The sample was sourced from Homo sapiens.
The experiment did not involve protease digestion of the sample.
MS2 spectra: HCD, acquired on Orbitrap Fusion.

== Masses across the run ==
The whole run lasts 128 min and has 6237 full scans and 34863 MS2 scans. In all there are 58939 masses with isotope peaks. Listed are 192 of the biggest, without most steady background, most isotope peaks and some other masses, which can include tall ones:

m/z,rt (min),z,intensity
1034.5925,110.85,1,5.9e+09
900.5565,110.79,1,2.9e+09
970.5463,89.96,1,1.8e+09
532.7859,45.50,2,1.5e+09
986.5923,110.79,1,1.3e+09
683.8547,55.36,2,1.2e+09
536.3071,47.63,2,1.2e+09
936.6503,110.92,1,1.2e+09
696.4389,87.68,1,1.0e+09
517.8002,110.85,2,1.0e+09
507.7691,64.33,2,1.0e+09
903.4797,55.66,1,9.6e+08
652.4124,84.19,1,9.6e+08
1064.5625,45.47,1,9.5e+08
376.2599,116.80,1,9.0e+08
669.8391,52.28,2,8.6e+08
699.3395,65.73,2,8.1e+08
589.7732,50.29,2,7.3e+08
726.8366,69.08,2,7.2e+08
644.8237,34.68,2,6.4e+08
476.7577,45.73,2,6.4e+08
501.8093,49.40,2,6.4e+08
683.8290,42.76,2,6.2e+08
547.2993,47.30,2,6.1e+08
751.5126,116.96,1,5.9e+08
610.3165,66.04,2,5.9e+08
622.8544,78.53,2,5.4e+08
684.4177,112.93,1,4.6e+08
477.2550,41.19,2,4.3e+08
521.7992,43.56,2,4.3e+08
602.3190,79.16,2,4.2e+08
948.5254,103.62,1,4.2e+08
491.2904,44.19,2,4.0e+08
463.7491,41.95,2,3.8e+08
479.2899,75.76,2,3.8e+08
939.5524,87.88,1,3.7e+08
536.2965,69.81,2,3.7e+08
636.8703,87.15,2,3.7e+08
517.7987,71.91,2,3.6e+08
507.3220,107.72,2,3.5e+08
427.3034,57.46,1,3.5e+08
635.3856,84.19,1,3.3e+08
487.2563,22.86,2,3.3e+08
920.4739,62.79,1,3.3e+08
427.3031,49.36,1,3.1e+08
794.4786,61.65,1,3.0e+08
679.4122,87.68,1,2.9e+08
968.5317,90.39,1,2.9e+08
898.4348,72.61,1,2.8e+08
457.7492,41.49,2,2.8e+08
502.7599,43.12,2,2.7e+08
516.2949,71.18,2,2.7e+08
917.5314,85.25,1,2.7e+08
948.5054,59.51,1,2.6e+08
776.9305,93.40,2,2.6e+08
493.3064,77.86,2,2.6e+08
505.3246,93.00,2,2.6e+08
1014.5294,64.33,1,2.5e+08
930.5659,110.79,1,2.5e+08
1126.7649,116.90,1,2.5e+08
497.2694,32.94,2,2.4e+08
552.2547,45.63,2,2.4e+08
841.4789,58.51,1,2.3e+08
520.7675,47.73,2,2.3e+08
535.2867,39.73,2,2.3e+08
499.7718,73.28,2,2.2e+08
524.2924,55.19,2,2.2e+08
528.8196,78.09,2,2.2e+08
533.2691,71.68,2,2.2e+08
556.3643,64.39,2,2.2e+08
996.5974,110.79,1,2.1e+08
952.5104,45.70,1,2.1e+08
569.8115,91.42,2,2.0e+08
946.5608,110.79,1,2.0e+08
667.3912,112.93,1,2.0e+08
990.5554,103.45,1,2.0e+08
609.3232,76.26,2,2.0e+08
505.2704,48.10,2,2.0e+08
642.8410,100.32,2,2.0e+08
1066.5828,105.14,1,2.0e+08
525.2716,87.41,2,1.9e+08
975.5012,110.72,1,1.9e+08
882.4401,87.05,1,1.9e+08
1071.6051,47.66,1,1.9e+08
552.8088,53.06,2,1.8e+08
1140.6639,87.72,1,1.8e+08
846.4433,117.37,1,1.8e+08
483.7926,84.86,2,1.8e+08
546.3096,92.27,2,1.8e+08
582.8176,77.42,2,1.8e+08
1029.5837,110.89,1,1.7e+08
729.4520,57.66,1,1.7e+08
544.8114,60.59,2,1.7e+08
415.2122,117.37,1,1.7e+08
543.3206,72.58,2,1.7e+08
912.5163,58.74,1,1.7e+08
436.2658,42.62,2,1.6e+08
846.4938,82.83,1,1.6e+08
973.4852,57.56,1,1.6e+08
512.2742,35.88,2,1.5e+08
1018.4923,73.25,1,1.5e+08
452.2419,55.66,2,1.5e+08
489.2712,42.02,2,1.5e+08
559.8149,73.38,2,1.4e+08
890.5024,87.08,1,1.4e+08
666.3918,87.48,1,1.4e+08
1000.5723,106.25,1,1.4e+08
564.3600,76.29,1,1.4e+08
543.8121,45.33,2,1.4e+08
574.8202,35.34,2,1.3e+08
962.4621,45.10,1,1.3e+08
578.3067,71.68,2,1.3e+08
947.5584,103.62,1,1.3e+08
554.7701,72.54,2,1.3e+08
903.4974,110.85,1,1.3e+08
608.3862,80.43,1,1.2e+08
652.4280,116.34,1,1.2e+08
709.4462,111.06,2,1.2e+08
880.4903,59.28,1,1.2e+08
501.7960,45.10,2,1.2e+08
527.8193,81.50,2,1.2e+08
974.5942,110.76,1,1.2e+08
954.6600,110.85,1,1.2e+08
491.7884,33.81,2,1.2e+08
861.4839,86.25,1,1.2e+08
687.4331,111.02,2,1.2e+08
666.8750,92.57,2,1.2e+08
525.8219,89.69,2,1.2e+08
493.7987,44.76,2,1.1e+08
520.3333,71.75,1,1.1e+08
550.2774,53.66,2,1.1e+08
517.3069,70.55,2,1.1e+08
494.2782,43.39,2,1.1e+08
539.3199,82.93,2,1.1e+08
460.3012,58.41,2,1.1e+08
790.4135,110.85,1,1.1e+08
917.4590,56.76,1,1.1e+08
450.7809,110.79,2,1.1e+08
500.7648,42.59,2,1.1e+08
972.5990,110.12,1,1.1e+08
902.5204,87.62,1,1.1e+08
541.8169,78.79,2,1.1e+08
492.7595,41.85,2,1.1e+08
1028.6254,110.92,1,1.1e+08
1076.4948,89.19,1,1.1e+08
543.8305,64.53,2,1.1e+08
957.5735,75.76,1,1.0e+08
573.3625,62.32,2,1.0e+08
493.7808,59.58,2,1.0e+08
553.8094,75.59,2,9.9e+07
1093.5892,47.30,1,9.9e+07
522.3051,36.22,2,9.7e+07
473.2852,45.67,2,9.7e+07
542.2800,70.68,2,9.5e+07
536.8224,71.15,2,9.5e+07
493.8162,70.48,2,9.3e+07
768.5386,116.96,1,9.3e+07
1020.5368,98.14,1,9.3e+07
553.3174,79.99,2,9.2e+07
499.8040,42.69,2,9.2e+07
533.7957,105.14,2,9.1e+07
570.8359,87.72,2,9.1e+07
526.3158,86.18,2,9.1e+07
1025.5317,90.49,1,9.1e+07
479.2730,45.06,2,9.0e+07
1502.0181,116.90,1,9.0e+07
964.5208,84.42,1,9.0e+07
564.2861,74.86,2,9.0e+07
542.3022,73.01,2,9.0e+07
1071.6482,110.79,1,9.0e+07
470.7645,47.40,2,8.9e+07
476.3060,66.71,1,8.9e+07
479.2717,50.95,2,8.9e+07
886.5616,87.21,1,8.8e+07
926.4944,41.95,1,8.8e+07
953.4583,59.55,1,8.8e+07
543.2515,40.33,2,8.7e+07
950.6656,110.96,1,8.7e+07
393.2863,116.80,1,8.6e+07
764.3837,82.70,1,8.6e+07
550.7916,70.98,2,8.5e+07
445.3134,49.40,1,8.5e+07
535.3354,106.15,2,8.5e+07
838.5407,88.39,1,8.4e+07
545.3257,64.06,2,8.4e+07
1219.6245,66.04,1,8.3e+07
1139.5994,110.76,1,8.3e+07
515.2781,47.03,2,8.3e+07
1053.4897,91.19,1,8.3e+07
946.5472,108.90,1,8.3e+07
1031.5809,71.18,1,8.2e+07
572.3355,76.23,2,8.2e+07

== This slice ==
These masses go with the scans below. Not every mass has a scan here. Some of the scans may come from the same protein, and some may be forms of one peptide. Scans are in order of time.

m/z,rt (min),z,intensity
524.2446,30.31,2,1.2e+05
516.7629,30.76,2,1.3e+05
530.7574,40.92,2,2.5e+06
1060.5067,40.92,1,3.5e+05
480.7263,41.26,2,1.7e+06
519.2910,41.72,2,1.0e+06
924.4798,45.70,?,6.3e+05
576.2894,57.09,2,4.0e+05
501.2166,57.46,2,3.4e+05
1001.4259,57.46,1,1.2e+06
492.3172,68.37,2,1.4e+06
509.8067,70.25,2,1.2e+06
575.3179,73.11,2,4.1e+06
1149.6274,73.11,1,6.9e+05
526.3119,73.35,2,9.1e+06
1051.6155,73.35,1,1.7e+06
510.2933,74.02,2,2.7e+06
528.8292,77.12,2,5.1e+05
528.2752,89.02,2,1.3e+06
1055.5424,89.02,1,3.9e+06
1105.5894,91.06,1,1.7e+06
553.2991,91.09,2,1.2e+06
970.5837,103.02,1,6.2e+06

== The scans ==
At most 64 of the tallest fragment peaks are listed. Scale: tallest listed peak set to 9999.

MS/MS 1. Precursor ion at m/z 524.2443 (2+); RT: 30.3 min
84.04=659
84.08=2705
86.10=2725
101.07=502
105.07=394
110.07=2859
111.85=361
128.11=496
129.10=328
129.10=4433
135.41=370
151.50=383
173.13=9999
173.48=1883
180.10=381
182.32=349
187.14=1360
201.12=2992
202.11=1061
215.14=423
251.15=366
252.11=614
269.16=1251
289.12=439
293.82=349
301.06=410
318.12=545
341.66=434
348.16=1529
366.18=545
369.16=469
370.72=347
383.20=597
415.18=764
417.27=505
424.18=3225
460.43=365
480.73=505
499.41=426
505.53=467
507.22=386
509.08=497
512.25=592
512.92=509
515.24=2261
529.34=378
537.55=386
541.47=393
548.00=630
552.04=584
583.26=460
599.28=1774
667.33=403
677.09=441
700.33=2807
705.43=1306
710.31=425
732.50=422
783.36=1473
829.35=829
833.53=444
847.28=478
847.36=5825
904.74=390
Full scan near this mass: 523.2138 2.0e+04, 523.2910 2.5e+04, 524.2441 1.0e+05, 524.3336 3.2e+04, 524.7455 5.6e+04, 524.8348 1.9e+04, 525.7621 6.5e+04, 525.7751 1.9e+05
Possible peptides:
1) SIM[Oxidation]TSENHL (confidence 0.99)
Source protein: Fermitin family homolog 2 (FERMT2, Q96AC1)
Labelled peaks: a2 = 173.13, y7 = 847.36, y7++ = 424.18, b2 = 201.12, H immonium = 110.07, y6 = 700.33, L/I immonium = 86.10, parent-H2O++ = 515.24, y5 = 599.28, b3 = 348.16, y7-CH4SO = 783.36, y2 = 269.16, y7-H2O = 829.35, y7-H2O++ = 415.18, E-H2O immonium = 84.04, internal NH = 252.11, y3 = 383.20, y4 = 512.25, y3-NH3 = 366.18, y8++ = 480.73, y6-H2O++ = 341.66, y2-H2O = 251.15

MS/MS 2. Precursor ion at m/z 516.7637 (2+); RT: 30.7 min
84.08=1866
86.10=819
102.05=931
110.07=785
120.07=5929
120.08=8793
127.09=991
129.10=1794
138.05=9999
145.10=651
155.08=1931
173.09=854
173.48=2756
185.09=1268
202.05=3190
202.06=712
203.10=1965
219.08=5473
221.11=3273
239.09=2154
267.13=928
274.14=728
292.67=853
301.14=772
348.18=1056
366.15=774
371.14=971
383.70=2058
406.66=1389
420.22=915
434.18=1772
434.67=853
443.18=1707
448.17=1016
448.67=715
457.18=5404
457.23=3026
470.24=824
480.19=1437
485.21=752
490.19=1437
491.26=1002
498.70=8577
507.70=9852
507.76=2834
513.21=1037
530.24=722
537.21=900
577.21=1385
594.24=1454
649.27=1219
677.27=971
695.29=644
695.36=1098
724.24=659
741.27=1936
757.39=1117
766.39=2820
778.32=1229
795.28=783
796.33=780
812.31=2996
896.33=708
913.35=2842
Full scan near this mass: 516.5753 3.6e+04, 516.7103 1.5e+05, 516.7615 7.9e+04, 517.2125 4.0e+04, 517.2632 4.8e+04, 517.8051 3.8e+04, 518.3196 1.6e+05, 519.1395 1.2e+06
Possible peptides:
1) KM[Oxidation]PPPQAFT (confidence 0.99)
Source protein: Mitochondrial Rho GTPase 1 (RHOT1, Q8IXI2)
Labelled peaks: F immonium = 120.08, y1 = 120.07, b8++ = 457.23, parent-H2O++ = 507.76, b7 = 766.39, b7++ = 383.70, K-NH3 immonium = 84.08, y7 = 757.39, b6 = 695.36, b6++ = 348.18, internal PPPQA = 491.26, y1-H2O = 102.05, y2 = 267.13, internal PPPQ = 420.22, b4 = 470.24

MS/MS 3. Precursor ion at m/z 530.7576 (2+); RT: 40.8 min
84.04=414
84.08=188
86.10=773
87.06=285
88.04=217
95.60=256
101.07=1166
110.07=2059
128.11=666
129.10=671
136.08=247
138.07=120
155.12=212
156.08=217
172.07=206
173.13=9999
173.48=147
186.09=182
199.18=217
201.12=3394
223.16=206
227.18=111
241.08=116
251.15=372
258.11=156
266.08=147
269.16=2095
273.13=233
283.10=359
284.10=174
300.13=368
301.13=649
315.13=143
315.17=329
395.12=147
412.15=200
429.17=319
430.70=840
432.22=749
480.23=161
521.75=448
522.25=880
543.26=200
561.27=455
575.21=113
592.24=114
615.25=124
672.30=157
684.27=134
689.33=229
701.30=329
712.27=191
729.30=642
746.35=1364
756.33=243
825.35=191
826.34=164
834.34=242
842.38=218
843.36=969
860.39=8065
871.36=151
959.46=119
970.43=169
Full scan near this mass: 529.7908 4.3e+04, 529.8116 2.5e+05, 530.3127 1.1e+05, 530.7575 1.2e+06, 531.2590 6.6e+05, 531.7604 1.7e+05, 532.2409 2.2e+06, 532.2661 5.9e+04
Possible peptides:
1) TVNGQEYHL (confidence 0.99)
Source protein: GTP-binding protein Rheb (RHEB, Q15382)
Labelled peaks: a2 = 173.13, y7 = 860.39, b2 = 201.12, y2 = 269.16, H immonium = 110.07, y6 = 746.35, Q immonium = 101.07, y7-NH3 = 843.36, parent-NH3++ = 522.25, y7++ = 430.70, L/I immonium = 86.10, y3 = 432.22, internal YH = 301.13, y4 = 561.27, parent-H2O++ = 521.75, E-H2O immonium = 84.04, y2-H2O = 251.15, internal NGQ = 300.13, b3 = 315.17, internal NGQE = 429.17, N immonium = 87.06, Y immonium = 136.08, internal YH-CO = 273.13, y5 = 689.33, y7-H2O = 842.38, internal NG = 172.07, y4-H2O = 543.26, internal GQ = 186.09, y8++ = 480.23, y5-NH3 = 672.30, internal QE = 258.11, internal GQE = 315.13, y8 = 959.46

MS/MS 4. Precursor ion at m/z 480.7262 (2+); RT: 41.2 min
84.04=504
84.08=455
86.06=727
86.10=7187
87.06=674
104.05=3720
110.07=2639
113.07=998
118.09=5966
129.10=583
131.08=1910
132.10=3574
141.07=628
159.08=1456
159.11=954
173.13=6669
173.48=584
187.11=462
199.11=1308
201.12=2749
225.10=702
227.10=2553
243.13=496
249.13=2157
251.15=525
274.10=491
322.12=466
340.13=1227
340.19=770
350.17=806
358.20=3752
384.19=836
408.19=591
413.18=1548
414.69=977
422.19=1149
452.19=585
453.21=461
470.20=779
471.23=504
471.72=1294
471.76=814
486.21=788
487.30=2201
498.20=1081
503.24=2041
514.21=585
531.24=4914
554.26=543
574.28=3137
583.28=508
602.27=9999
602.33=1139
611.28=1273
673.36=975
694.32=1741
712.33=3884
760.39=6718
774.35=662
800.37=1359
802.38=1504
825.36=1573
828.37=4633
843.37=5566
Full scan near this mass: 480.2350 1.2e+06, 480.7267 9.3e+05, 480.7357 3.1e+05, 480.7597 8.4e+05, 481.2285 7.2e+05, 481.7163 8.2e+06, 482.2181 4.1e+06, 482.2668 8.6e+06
Possible peptides:
1) GTDSHITMV (confidence 0.99)
Source protein: Iron-responsive element-binding protein 2 (IREB2, P48200)
Labelled peaks: L/I immonium = 86.10, y1 = 118.09, b8 = 843.37, b7 = 712.33, M immonium = 104.05, H immonium = 110.07, y2 = 249.13, a2 = 131.08, b7-H2O = 694.32, b8-H2O = 825.36, b8-H2O++ = 413.18, y7 = 802.38, b2 = 159.08, parent-H2O++ = 471.72, b6 = 611.28, internal DSH = 340.13, b8++ = 422.19, b5 = 498.20, a5 = 470.20, b2-H2O = 141.07, a6 = 583.28, b3 = 274.10, internal DSH-H2O = 322.12, internal DSHI = 453.21
Apparently also in the isolation window: RMGGEAPEL (2+), giving y1 = 132.10, y3 = 358.20, b5 = 531.24, b6 = 602.27, b8 = 828.37

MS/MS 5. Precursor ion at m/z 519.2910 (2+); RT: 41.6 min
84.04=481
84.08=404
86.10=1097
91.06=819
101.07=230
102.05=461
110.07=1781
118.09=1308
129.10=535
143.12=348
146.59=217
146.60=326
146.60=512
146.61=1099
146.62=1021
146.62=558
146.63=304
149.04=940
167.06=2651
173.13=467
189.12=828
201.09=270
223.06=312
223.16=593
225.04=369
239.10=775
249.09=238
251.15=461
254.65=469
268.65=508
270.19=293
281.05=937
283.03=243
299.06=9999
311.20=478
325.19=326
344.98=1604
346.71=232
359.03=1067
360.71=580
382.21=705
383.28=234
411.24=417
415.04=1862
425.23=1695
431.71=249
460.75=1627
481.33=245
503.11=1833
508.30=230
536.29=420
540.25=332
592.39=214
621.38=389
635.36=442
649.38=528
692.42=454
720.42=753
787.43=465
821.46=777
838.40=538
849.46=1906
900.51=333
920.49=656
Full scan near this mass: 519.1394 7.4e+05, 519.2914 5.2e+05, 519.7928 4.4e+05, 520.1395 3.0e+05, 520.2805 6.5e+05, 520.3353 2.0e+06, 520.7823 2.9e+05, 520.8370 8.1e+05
Possible peptides:
1) HIREIAEAV (confidence 0.99)
Source protein: Methionine synthase (MTR, Q99707)
Labelled peaks: b7 = 849.46, H immonium = 110.07, b7++ = 425.23, b8++ = 460.75, y1 = 118.09, L/I immonium = 86.10, y2 = 189.12, a7 = 821.46, b6 = 720.42, b8 = 920.49, a2 = 223.16, b6++ = 360.71, b5 = 649.38, b4++ = 268.65, E-H2O immonium = 84.04, y7 = 787.43, E immonium = 102.05, b2 = 251.15, a6 = 692.42, b4 = 536.29, a5 = 621.38, y8 = 900.51, b5++ = 325.19, a4 = 508.30

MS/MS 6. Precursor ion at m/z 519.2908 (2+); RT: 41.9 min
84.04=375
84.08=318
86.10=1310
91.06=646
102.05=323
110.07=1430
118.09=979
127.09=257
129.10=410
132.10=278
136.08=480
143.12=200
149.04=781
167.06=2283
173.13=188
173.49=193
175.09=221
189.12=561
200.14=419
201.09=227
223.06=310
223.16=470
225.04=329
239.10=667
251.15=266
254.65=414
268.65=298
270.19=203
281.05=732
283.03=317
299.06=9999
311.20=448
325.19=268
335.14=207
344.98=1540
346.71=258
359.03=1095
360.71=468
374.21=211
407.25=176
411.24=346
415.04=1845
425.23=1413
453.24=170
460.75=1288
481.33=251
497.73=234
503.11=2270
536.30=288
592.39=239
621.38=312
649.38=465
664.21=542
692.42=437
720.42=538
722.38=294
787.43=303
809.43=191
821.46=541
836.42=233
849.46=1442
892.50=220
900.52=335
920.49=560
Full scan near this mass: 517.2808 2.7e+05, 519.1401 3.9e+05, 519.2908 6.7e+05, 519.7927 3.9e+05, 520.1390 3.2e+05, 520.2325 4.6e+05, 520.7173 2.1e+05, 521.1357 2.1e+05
The same precursor as scan 5 and at about the same time. The peaks in common include that scan's b7, b7++, b8, b8++, y1, y2, y7 and y8.
Possible peptides:
1) HIREIAEAV (confidence 0.99)
Source protein: Methionine synthase (MTR, Q99707)
Labelled peaks: b7 = 849.46, H immonium = 110.07, b7++ = 425.23, L/I immonium = 86.10, b8++ = 460.75, y1 = 118.09, y2 = 189.12, b8 = 920.49, a7 = 821.46, b6 = 720.42, a2 = 223.16, b6++ = 360.71, b5 = 649.38, a6 = 692.42, E-H2O immonium = 84.04, y8 = 900.52, E immonium = 102.05, a5 = 621.38, y7 = 787.43, b4++ = 268.65, b4 = 536.30, b5++ = 325.19, b2 = 251.15, a8 = 892.50, b3 = 407.25

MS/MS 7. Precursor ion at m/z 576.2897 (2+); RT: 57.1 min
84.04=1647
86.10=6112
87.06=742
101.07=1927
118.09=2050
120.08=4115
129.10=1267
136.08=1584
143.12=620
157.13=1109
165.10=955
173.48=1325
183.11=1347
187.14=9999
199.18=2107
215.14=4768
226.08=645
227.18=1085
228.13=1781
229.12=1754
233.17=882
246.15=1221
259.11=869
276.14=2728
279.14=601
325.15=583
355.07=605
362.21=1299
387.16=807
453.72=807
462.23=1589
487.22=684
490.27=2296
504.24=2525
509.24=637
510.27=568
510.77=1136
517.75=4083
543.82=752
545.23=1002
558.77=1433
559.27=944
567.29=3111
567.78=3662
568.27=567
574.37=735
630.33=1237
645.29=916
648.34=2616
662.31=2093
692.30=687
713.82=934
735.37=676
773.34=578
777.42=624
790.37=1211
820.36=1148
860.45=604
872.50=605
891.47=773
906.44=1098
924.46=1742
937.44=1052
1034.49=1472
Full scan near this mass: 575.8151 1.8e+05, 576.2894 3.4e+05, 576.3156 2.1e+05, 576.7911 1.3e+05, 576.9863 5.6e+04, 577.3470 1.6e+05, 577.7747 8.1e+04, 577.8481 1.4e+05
Possible peptides:
1) TIFQGTSGNQV (confidence 0.99)
Source protein: AT-rich interactive domain-containing protein 2 (ARID2, Q68CP9)
Labelled peaks: a2 = 187.14, L/I immonium = 86.10, b2 = 215.14, F immonium = 120.08, parent-NH3++ = 567.78, parent-H2O++ = 567.29, internal FQ = 276.14, b6 = 648.34, y5 = 504.24, b4 = 490.27, y7 = 662.31, y1 = 118.09, Q immonium = 101.07, y2-H2O = 228.13, y2-NH3 = 229.12, Q-NH3 immonium = 84.04, b10 = 1034.49, b3 = 362.21, b6-H2O = 630.33, y2 = 246.15, y8 = 790.37, b9 = 906.44, y9 = 937.44, y7-NH3 = 645.29, internal SGN = 259.11, internal SGNQ = 387.16, N immonium = 87.06, y5-NH3 = 487.22, b7 = 735.37, y8-NH3 = 773.34

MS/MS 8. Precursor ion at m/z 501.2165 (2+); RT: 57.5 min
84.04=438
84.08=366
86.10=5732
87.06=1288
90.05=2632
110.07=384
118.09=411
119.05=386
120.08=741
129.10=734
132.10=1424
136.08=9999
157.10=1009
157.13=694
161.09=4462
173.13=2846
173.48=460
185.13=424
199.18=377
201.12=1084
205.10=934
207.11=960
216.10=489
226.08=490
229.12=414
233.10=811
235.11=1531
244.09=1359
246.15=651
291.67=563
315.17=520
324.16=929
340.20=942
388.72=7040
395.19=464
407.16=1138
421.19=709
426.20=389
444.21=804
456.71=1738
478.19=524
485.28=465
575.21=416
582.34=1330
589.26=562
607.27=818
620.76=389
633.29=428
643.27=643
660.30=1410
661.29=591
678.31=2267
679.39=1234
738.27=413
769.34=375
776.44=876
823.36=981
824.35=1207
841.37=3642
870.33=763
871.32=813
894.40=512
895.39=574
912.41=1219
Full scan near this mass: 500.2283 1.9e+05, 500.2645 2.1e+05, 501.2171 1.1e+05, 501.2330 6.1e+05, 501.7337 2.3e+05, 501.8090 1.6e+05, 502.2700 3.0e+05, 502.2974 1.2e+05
Possible peptides:
1) TMADSSYNL (confidence 0.90)
Source protein: Fermitin family homolog 2 (FERMT2, Q96AC1)
Labelled peaks: Y immonium = 136.08, L/I immonium = 86.10, y1 = 132.10, N immonium = 87.06, a2 = 205.10, b2 = 233.10, b8 = 870.33, y2 = 246.15, b6-H2O = 575.21, y2-NH3 = 229.12, b7-H2O = 738.27, y7 = 769.34
Apparently also in the isolation window: SLNEYAYAA (2+), giving y1 = 90.05, y2 = 161.09, b2 = 201.12, b3 = 315.17, y3 = 324.16, y4 = 395.19, b4 = 444.21, b5 = 607.27, b6 = 678.31, b7 = 841.37, b8 = 912.41

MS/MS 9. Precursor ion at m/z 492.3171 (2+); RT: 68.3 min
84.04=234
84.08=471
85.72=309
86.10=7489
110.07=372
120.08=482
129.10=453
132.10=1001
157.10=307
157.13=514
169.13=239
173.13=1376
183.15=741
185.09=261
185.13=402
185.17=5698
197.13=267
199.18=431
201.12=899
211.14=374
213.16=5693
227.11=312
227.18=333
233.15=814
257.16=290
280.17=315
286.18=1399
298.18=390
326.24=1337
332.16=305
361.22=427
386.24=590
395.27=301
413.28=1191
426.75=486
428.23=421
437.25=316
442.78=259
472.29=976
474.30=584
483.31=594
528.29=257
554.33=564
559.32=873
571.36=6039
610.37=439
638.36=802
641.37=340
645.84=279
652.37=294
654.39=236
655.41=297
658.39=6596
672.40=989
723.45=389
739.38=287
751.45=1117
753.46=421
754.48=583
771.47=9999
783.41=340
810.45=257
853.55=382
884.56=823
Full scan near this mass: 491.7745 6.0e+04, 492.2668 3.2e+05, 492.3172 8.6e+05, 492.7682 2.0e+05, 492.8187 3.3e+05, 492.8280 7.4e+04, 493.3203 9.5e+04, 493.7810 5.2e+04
Possible peptides:
1) VLLSPLSRV (confidence 0.99)
Source protein: Lipoxygenase homology domain-containing protein 1 (LOXHD1, Q8IVV2)
Labelled peaks: y7 = 771.47, L/I immonium = 86.10, y6 = 658.39, y5 = 571.36, a2 = 185.17, b2 = 213.16, y5++ = 286.18, internal LS-CO = 173.13, b3 = 326.24, b4 = 413.28, internal LS = 201.12, y8 = 884.56, internal PL-CO = 183.15, parent-H2O++ = 483.31, y7++ = 386.24, y4 = 474.30, y5-NH3 = 554.33, internal LL-CO = 199.18, y3 = 361.22, y7-H2O = 753.46, internal LSP = 298.18, internal PL = 211.14, y6-NH3 = 641.37, internal LL = 227.18, internal LSP-H2O = 280.17, internal SP-CO = 157.10, b4-H2O = 395.27, y2-NH3 = 257.16, internal SP = 185.09, y8++ = 442.78

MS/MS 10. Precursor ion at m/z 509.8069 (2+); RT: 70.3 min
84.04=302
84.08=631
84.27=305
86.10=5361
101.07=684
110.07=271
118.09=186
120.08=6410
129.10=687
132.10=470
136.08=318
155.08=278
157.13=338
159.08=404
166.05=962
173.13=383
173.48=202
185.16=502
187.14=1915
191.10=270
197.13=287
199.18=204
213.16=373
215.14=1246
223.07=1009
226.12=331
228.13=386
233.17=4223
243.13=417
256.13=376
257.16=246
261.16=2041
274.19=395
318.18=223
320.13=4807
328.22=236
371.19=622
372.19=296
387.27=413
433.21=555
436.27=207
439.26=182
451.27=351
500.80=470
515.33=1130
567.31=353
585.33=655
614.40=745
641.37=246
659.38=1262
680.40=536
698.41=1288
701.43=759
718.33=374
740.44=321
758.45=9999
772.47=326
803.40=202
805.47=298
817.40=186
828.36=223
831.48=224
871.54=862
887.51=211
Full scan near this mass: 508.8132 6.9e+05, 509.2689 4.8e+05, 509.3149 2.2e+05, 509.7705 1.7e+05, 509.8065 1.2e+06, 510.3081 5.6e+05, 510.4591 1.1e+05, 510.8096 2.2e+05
Possible peptides:
1) FLGSVQIRV (confidence 0.99)
Source protein: Lipoxygenase homology domain-containing protein 1 (LOXHD1, Q8IVV2)
Labelled peaks: y7 = 758.45, F immonium = 120.08, L/I immonium = 86.10, a2 = 233.17, b2 = 261.16, y4 = 515.33, y8 = 871.54, y6 = 701.43, y5 = 614.40, Q immonium = 101.07, parent-H2O++ = 500.80, y3 = 387.27, y2 = 274.19, internal VQ = 228.13, b8++ = 451.27, y7-H2O = 740.44, Q-NH3 immonium = 84.04, internal GSVQ = 372.19, y2-NH3 = 257.16, b3 = 318.18, y8++ = 436.27, y1 = 118.09
Apparently also in the isolation window: TILEQIPGM[Oxidation] (2+), giving y1 = 166.05, b2 = 215.14, y2 = 223.07, y3 = 320.13, b3 = 328.22, y4 = 433.21, b5 = 585.33, b6 = 698.41, y7 = 803.40

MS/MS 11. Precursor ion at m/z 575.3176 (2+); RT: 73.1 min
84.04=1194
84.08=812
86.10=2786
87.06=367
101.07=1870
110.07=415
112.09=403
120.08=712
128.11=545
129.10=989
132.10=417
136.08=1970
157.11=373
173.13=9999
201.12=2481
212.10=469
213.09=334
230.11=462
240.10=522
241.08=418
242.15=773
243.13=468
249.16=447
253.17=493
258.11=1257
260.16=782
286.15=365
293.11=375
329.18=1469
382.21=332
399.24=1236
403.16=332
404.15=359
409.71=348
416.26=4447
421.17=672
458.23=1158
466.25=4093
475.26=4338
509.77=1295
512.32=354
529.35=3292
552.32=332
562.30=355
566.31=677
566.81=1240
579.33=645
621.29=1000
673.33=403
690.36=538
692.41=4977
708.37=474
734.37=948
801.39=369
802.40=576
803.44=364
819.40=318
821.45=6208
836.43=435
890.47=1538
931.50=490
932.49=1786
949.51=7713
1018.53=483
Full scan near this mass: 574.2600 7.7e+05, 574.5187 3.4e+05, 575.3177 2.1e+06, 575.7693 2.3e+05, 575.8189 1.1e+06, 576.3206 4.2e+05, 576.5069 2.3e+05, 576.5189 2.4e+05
Possible peptides:
1) SIQEYIRQL (confidence 0.99)
Source protein: Lysosomal-associated transmembrane protein 4B (LAPTM4B, Q86VI4)
Labelled peaks: a2 = 173.13, y7 = 949.51, y6 = 821.45, y5 = 692.41, y3 = 416.26, y7++ = 475.26, y7-H2O++ = 466.25, y4 = 529.35, L/I immonium = 86.10, b2 = 201.12, Y immonium = 136.08, Q immonium = 101.07, y7-NH3 = 932.49, b7 = 890.47, b3 = 329.18, b8++ = 509.77, internal QE = 258.11, parent-NH3++ = 566.81, y3-NH3 = 399.24, E-H2O immonium = 84.04, b4 = 458.23, b5 = 621.29, b6 = 734.37, y2 = 260.16, y2-H2O = 242.15, parent-H2O++ = 566.31, internal QEY = 421.17, internal QE-H2O = 240.10, y7-H2O = 931.50, b8 = 1018.53, y2-NH3 = 243.13, internal QE-CO = 230.11, y1 = 132.10, R-NH3 immonium = 112.09, internal EY = 293.11, y6-H2O = 803.44, internal EYIR = 562.30, y4-NH3 = 512.32, internal QEY-H2O = 403.16

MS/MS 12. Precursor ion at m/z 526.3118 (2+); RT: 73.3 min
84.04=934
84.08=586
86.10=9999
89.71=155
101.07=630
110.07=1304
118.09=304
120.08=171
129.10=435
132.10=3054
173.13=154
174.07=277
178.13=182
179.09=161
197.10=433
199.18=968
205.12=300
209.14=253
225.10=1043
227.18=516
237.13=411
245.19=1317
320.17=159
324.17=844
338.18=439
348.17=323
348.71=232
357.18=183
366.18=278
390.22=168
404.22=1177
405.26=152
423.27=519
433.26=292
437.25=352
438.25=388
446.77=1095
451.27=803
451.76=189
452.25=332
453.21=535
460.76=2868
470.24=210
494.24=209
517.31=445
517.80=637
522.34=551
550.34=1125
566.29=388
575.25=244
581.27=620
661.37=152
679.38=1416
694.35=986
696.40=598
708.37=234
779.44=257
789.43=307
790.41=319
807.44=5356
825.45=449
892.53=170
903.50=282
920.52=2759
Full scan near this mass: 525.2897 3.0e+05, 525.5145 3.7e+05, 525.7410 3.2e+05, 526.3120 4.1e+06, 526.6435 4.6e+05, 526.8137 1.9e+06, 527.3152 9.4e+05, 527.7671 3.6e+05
Possible peptides:
1) LLSHVEQLL (confidence 0.99)
Source protein: Mitotic spindle assembly checkpoint protein MAD2B (MAD2L2, Q9UI95)
Labelled peaks: L/I immonium = 86.10, b7 = 807.44, y1 = 132.10, b8++ = 460.76, b8 = 920.52, b6 = 679.38, y2 = 245.19, H immonium = 110.07, b7++ = 404.22, b5 = 550.34, internal SH = 225.10, a2 = 199.18, E-H2O immonium = 84.04, internal SHV = 324.17, b4 = 451.27, parent-NH3++ = 517.80, Q immonium = 101.07, a5 = 522.34, internal SHVE = 453.21, a4 = 423.27, b2 = 227.18, y7 = 825.45, parent-H2O++ = 517.31, internal LSH = 338.18, internal SH-CO = 197.10, internal HV = 237.13, internal LSHV = 437.25, b8-NH3++ = 452.25, internal HVE-H2O = 348.17, b7-NH3 = 790.41, b7-H2O = 789.43, b4-H2O = 433.26, b8-NH3 = 903.50, internal HVE = 366.18, a7 = 779.44, internal HV-CO = 209.14, internal HVEQ = 494.24, b8-H2O++ = 451.76, internal VEQ = 357.18, a8 = 892.53, internal LSH-H2O = 320.17, b6-H2O = 661.37

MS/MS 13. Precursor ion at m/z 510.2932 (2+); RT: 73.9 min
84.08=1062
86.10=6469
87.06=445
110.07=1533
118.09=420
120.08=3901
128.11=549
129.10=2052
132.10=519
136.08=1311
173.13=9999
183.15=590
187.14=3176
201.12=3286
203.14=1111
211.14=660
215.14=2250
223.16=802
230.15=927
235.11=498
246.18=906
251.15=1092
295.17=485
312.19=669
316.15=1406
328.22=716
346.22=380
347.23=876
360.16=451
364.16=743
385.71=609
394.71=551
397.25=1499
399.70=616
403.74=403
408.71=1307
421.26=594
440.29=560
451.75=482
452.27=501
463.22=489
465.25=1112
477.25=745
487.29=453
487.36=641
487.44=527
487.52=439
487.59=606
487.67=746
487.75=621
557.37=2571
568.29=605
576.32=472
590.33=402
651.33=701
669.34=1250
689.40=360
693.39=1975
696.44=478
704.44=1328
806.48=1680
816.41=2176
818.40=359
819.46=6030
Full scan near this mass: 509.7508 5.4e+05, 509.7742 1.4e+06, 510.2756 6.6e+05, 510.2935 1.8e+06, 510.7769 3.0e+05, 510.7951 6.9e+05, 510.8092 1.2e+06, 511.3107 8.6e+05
Possible peptides:
1) SIDFPLTKV (confidence 0.99)
Source protein: CAAX prenyl protease 1 homolog (ZMPSTE24, O75844)
Labelled peaks: a2 = 173.13, L/I immonium = 86.10, y7 = 819.46, F immonium = 120.08, b2 = 201.12, internal LT-CO = 187.14, y5 = 557.37, internal LT = 215.14, b3 = 316.15, y6 = 704.44, K-NH3 immonium = 84.08, internal TK = 230.15, y2 = 246.18, y3 = 347.23, internal PLT = 312.19, internal PL = 211.14, internal PL-CO = 183.15, internal PLTK = 440.29, b4 = 463.22, b8++ = 451.75, internal DFP = 360.16, y1 = 118.09

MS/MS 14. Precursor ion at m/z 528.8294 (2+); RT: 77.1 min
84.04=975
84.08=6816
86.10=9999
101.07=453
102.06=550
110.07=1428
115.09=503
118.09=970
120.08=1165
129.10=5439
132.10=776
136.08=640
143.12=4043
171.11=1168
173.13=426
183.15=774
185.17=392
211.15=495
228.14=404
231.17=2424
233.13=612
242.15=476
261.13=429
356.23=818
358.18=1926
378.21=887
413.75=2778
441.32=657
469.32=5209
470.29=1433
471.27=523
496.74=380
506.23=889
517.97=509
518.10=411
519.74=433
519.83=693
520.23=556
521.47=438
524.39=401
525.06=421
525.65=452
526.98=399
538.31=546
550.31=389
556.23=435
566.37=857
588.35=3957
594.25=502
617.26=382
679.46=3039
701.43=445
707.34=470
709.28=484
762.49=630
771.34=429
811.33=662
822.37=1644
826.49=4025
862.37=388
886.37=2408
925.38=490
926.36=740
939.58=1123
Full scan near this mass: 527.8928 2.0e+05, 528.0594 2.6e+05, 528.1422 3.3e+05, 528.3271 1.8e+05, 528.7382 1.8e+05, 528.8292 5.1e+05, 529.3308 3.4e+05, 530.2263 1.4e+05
Possible peptides:
1) KVQIPIM[Oxidation]LV (confidence 0.99)
Source protein: GTP-binding protein Rheb (RHEB, Q15382)
Labelled peaks: L/I immonium = 86.10, K-NH3 immonium = 84.08, b4 = 469.32, b7 = 826.49, y5 = 588.35, b6 = 679.46, b7++ = 413.75, y2 = 231.17, internal PIM[Oxidation] = 358.18, b8++ = 470.29, b8 = 939.58, Q-NH3 immonium = 84.04, y1 = 118.09, y3 = 378.21, b5 = 566.37, b3 = 356.23, parent-H2O++ = 519.83, a4 = 441.32, b7-CH4SO = 762.49, internal IM[Oxidation]-CO = 233.13, internal IPIM[Oxidation] = 471.27, b2-NH3 = 211.15, internal QI = 242.15, Q immonium = 101.07, y6 = 701.43, internal IM[Oxidation] = 261.13, internal VQ = 228.14

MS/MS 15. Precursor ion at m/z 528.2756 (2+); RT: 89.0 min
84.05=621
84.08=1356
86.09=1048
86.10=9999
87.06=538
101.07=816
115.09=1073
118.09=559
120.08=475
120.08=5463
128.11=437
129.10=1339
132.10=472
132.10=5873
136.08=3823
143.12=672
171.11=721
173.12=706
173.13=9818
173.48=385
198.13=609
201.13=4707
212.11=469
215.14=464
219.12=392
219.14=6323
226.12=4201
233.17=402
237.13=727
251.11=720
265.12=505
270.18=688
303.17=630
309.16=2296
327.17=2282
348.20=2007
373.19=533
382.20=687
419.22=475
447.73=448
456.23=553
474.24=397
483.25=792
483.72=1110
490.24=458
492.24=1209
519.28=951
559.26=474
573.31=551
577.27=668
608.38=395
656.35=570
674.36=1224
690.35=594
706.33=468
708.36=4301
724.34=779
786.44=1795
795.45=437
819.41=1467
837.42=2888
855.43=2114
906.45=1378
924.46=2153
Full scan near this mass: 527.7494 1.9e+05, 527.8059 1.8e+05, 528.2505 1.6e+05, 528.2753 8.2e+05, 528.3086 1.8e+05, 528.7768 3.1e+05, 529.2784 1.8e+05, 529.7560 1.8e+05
Possible peptides:
1) SIFPQTYSI (confidence 0.99)
Source protein: GTP-binding protein Rheb (RHEB, Q15382)
Labelled peaks: L/I immonium = 86.10, a2 = 173.13, y2 = 219.14, y1 = 132.10, F immonium = 120.08, b2 = 201.13, y6 = 708.36, internal PQ = 226.12, Y immonium = 136.08, b7 = 837.42, internal PQT-H2O = 309.16, internal PQT = 327.17, b8 = 924.46, y7 = 855.43, b3 = 348.20, b7-H2O = 819.41, b8-H2O = 906.45, b6 = 674.36, parent-H2O++ = 519.28, Q immonium = 101.07, y4 = 483.25, internal TY-CO = 237.13, internal YS = 251.11, y3 = 382.20, internal PQTYS = 577.27, Q-NH3 immonium = 84.05, internal PQ-CO = 198.13, y6-H2O = 690.35, b6-H2O = 656.35, b5 = 573.31, internal FPQ = 373.19, internal TY = 265.12, internal PQTY = 490.24, internal FPQT = 474.24

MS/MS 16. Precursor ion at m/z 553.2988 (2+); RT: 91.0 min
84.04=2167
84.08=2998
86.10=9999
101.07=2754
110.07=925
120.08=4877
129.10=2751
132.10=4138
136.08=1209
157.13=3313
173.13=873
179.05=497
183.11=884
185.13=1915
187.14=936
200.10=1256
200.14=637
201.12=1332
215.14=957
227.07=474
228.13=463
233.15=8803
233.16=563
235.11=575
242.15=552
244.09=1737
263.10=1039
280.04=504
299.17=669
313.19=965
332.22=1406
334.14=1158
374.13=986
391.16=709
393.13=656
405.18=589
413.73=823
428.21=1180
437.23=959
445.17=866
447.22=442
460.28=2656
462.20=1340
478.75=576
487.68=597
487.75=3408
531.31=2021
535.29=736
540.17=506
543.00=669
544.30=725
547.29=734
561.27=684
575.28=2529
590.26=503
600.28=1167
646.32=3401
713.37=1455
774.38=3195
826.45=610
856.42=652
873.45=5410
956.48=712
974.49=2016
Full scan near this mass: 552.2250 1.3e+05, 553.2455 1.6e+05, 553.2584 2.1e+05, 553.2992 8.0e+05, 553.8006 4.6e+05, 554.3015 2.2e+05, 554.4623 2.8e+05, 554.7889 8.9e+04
Possible peptides:
1) ALQDFAQVTL (confidence 0.99)
Source protein: Cytoplasmic FMR1-interacting protein 2 (CYFIP2, Q96F07)
Labelled peaks: L/I immonium = 86.10, y2 = 233.15, b8 = 873.45, F immonium = 120.08, y1 = 132.10, b6 = 646.32, a2 = 157.13, b7 = 774.38, Q immonium = 101.07, y4 = 460.28, b5 = 575.28, Q-NH3 immonium = 84.04, y5 = 531.31, b9 = 974.49, b2 = 185.13, internal QD = 244.09, y3 = 332.22, internal QDFA = 462.20, internal VT = 201.12, internal AQ = 200.10, b4 = 428.21, internal DFA = 334.14, internal DF = 263.10, b3 = 313.19, y2-H2O = 215.14, internal VT-H2O = 183.11, internal VT-CO = 173.13, a5 = 547.29, parent-H2O++ = 544.30, b9-H2O = 956.48, internal QDF = 391.16, internal AQV = 299.17, b8-NH3 = 856.42, internal QV-CO = 200.14, internal DF-CO = 235.11, internal LQ = 242.15, internal QV = 228.13

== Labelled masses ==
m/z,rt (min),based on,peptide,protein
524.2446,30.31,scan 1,SIM[Oxidation]TSENHL,FERMT2
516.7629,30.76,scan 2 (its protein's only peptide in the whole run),KM[Oxidation]PPPQAFT,RHOT1 (rests on one peptide)
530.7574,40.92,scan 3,TVNGQEYHL,RHEB
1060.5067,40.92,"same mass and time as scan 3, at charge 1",TVNGQEYHL,RHEB
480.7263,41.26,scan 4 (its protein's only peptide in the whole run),GTDSHITMV,IREB2 (rests on one peptide)
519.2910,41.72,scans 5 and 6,HIREIAEAV,MTR
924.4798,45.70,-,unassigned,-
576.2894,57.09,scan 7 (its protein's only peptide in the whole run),TIFQGTSGNQV,ARID2 (rests on one peptide)
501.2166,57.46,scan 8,TMADSSYNL,FERMT2
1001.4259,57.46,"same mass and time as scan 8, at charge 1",TMADSSYNL,FERMT2
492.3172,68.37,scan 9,VLLSPLSRV,LOXHD1
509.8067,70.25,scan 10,FLGSVQIRV,LOXHD1
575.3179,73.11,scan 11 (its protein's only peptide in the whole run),SIQEYIRQL,LAPTM4B (rests on one peptide)
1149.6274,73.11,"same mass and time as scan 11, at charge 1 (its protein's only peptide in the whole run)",SIQEYIRQL,LAPTM4B (rests on one peptide)
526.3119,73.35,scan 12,LLSHVEQLL,MAD2L2
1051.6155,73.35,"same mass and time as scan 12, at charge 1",LLSHVEQLL,MAD2L2
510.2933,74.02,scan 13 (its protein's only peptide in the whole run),SIDFPLTKV,ZMPSTE24 (rests on one peptide)
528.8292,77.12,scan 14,KVQIPIM[Oxidation]LV,RHEB
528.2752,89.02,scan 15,SIFPQTYSI,RHEB
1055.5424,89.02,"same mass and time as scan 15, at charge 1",SIFPQTYSI,RHEB
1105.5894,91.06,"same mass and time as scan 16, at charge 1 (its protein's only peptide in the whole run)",ALQDFAQVTL,CYFIP2 (rests on one peptide)
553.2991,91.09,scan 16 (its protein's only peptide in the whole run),ALQDFAQVTL,CYFIP2 (rests on one peptide)
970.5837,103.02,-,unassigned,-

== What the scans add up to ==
- Scans 1 and 8: 2 peptides of Fermitin family homolog 2 (FERMT2, Q96AC1). These scans cover residues 328-336 and 479-487 of its 680 residues.
- Scans 3, 14 and 15: 3 peptides of GTP-binding protein Rheb (RHEB, Q15382). These scans cover residues 48-56, 68-76 and 109-117 of its 184 residues.
- Scans 9 and 10: 2 peptides of Lipoxygenase homology domain-containing protein 1 (LOXHD1, Q8IVV2). These scans cover residues 353-361 and 766-774 of its 2067 residues.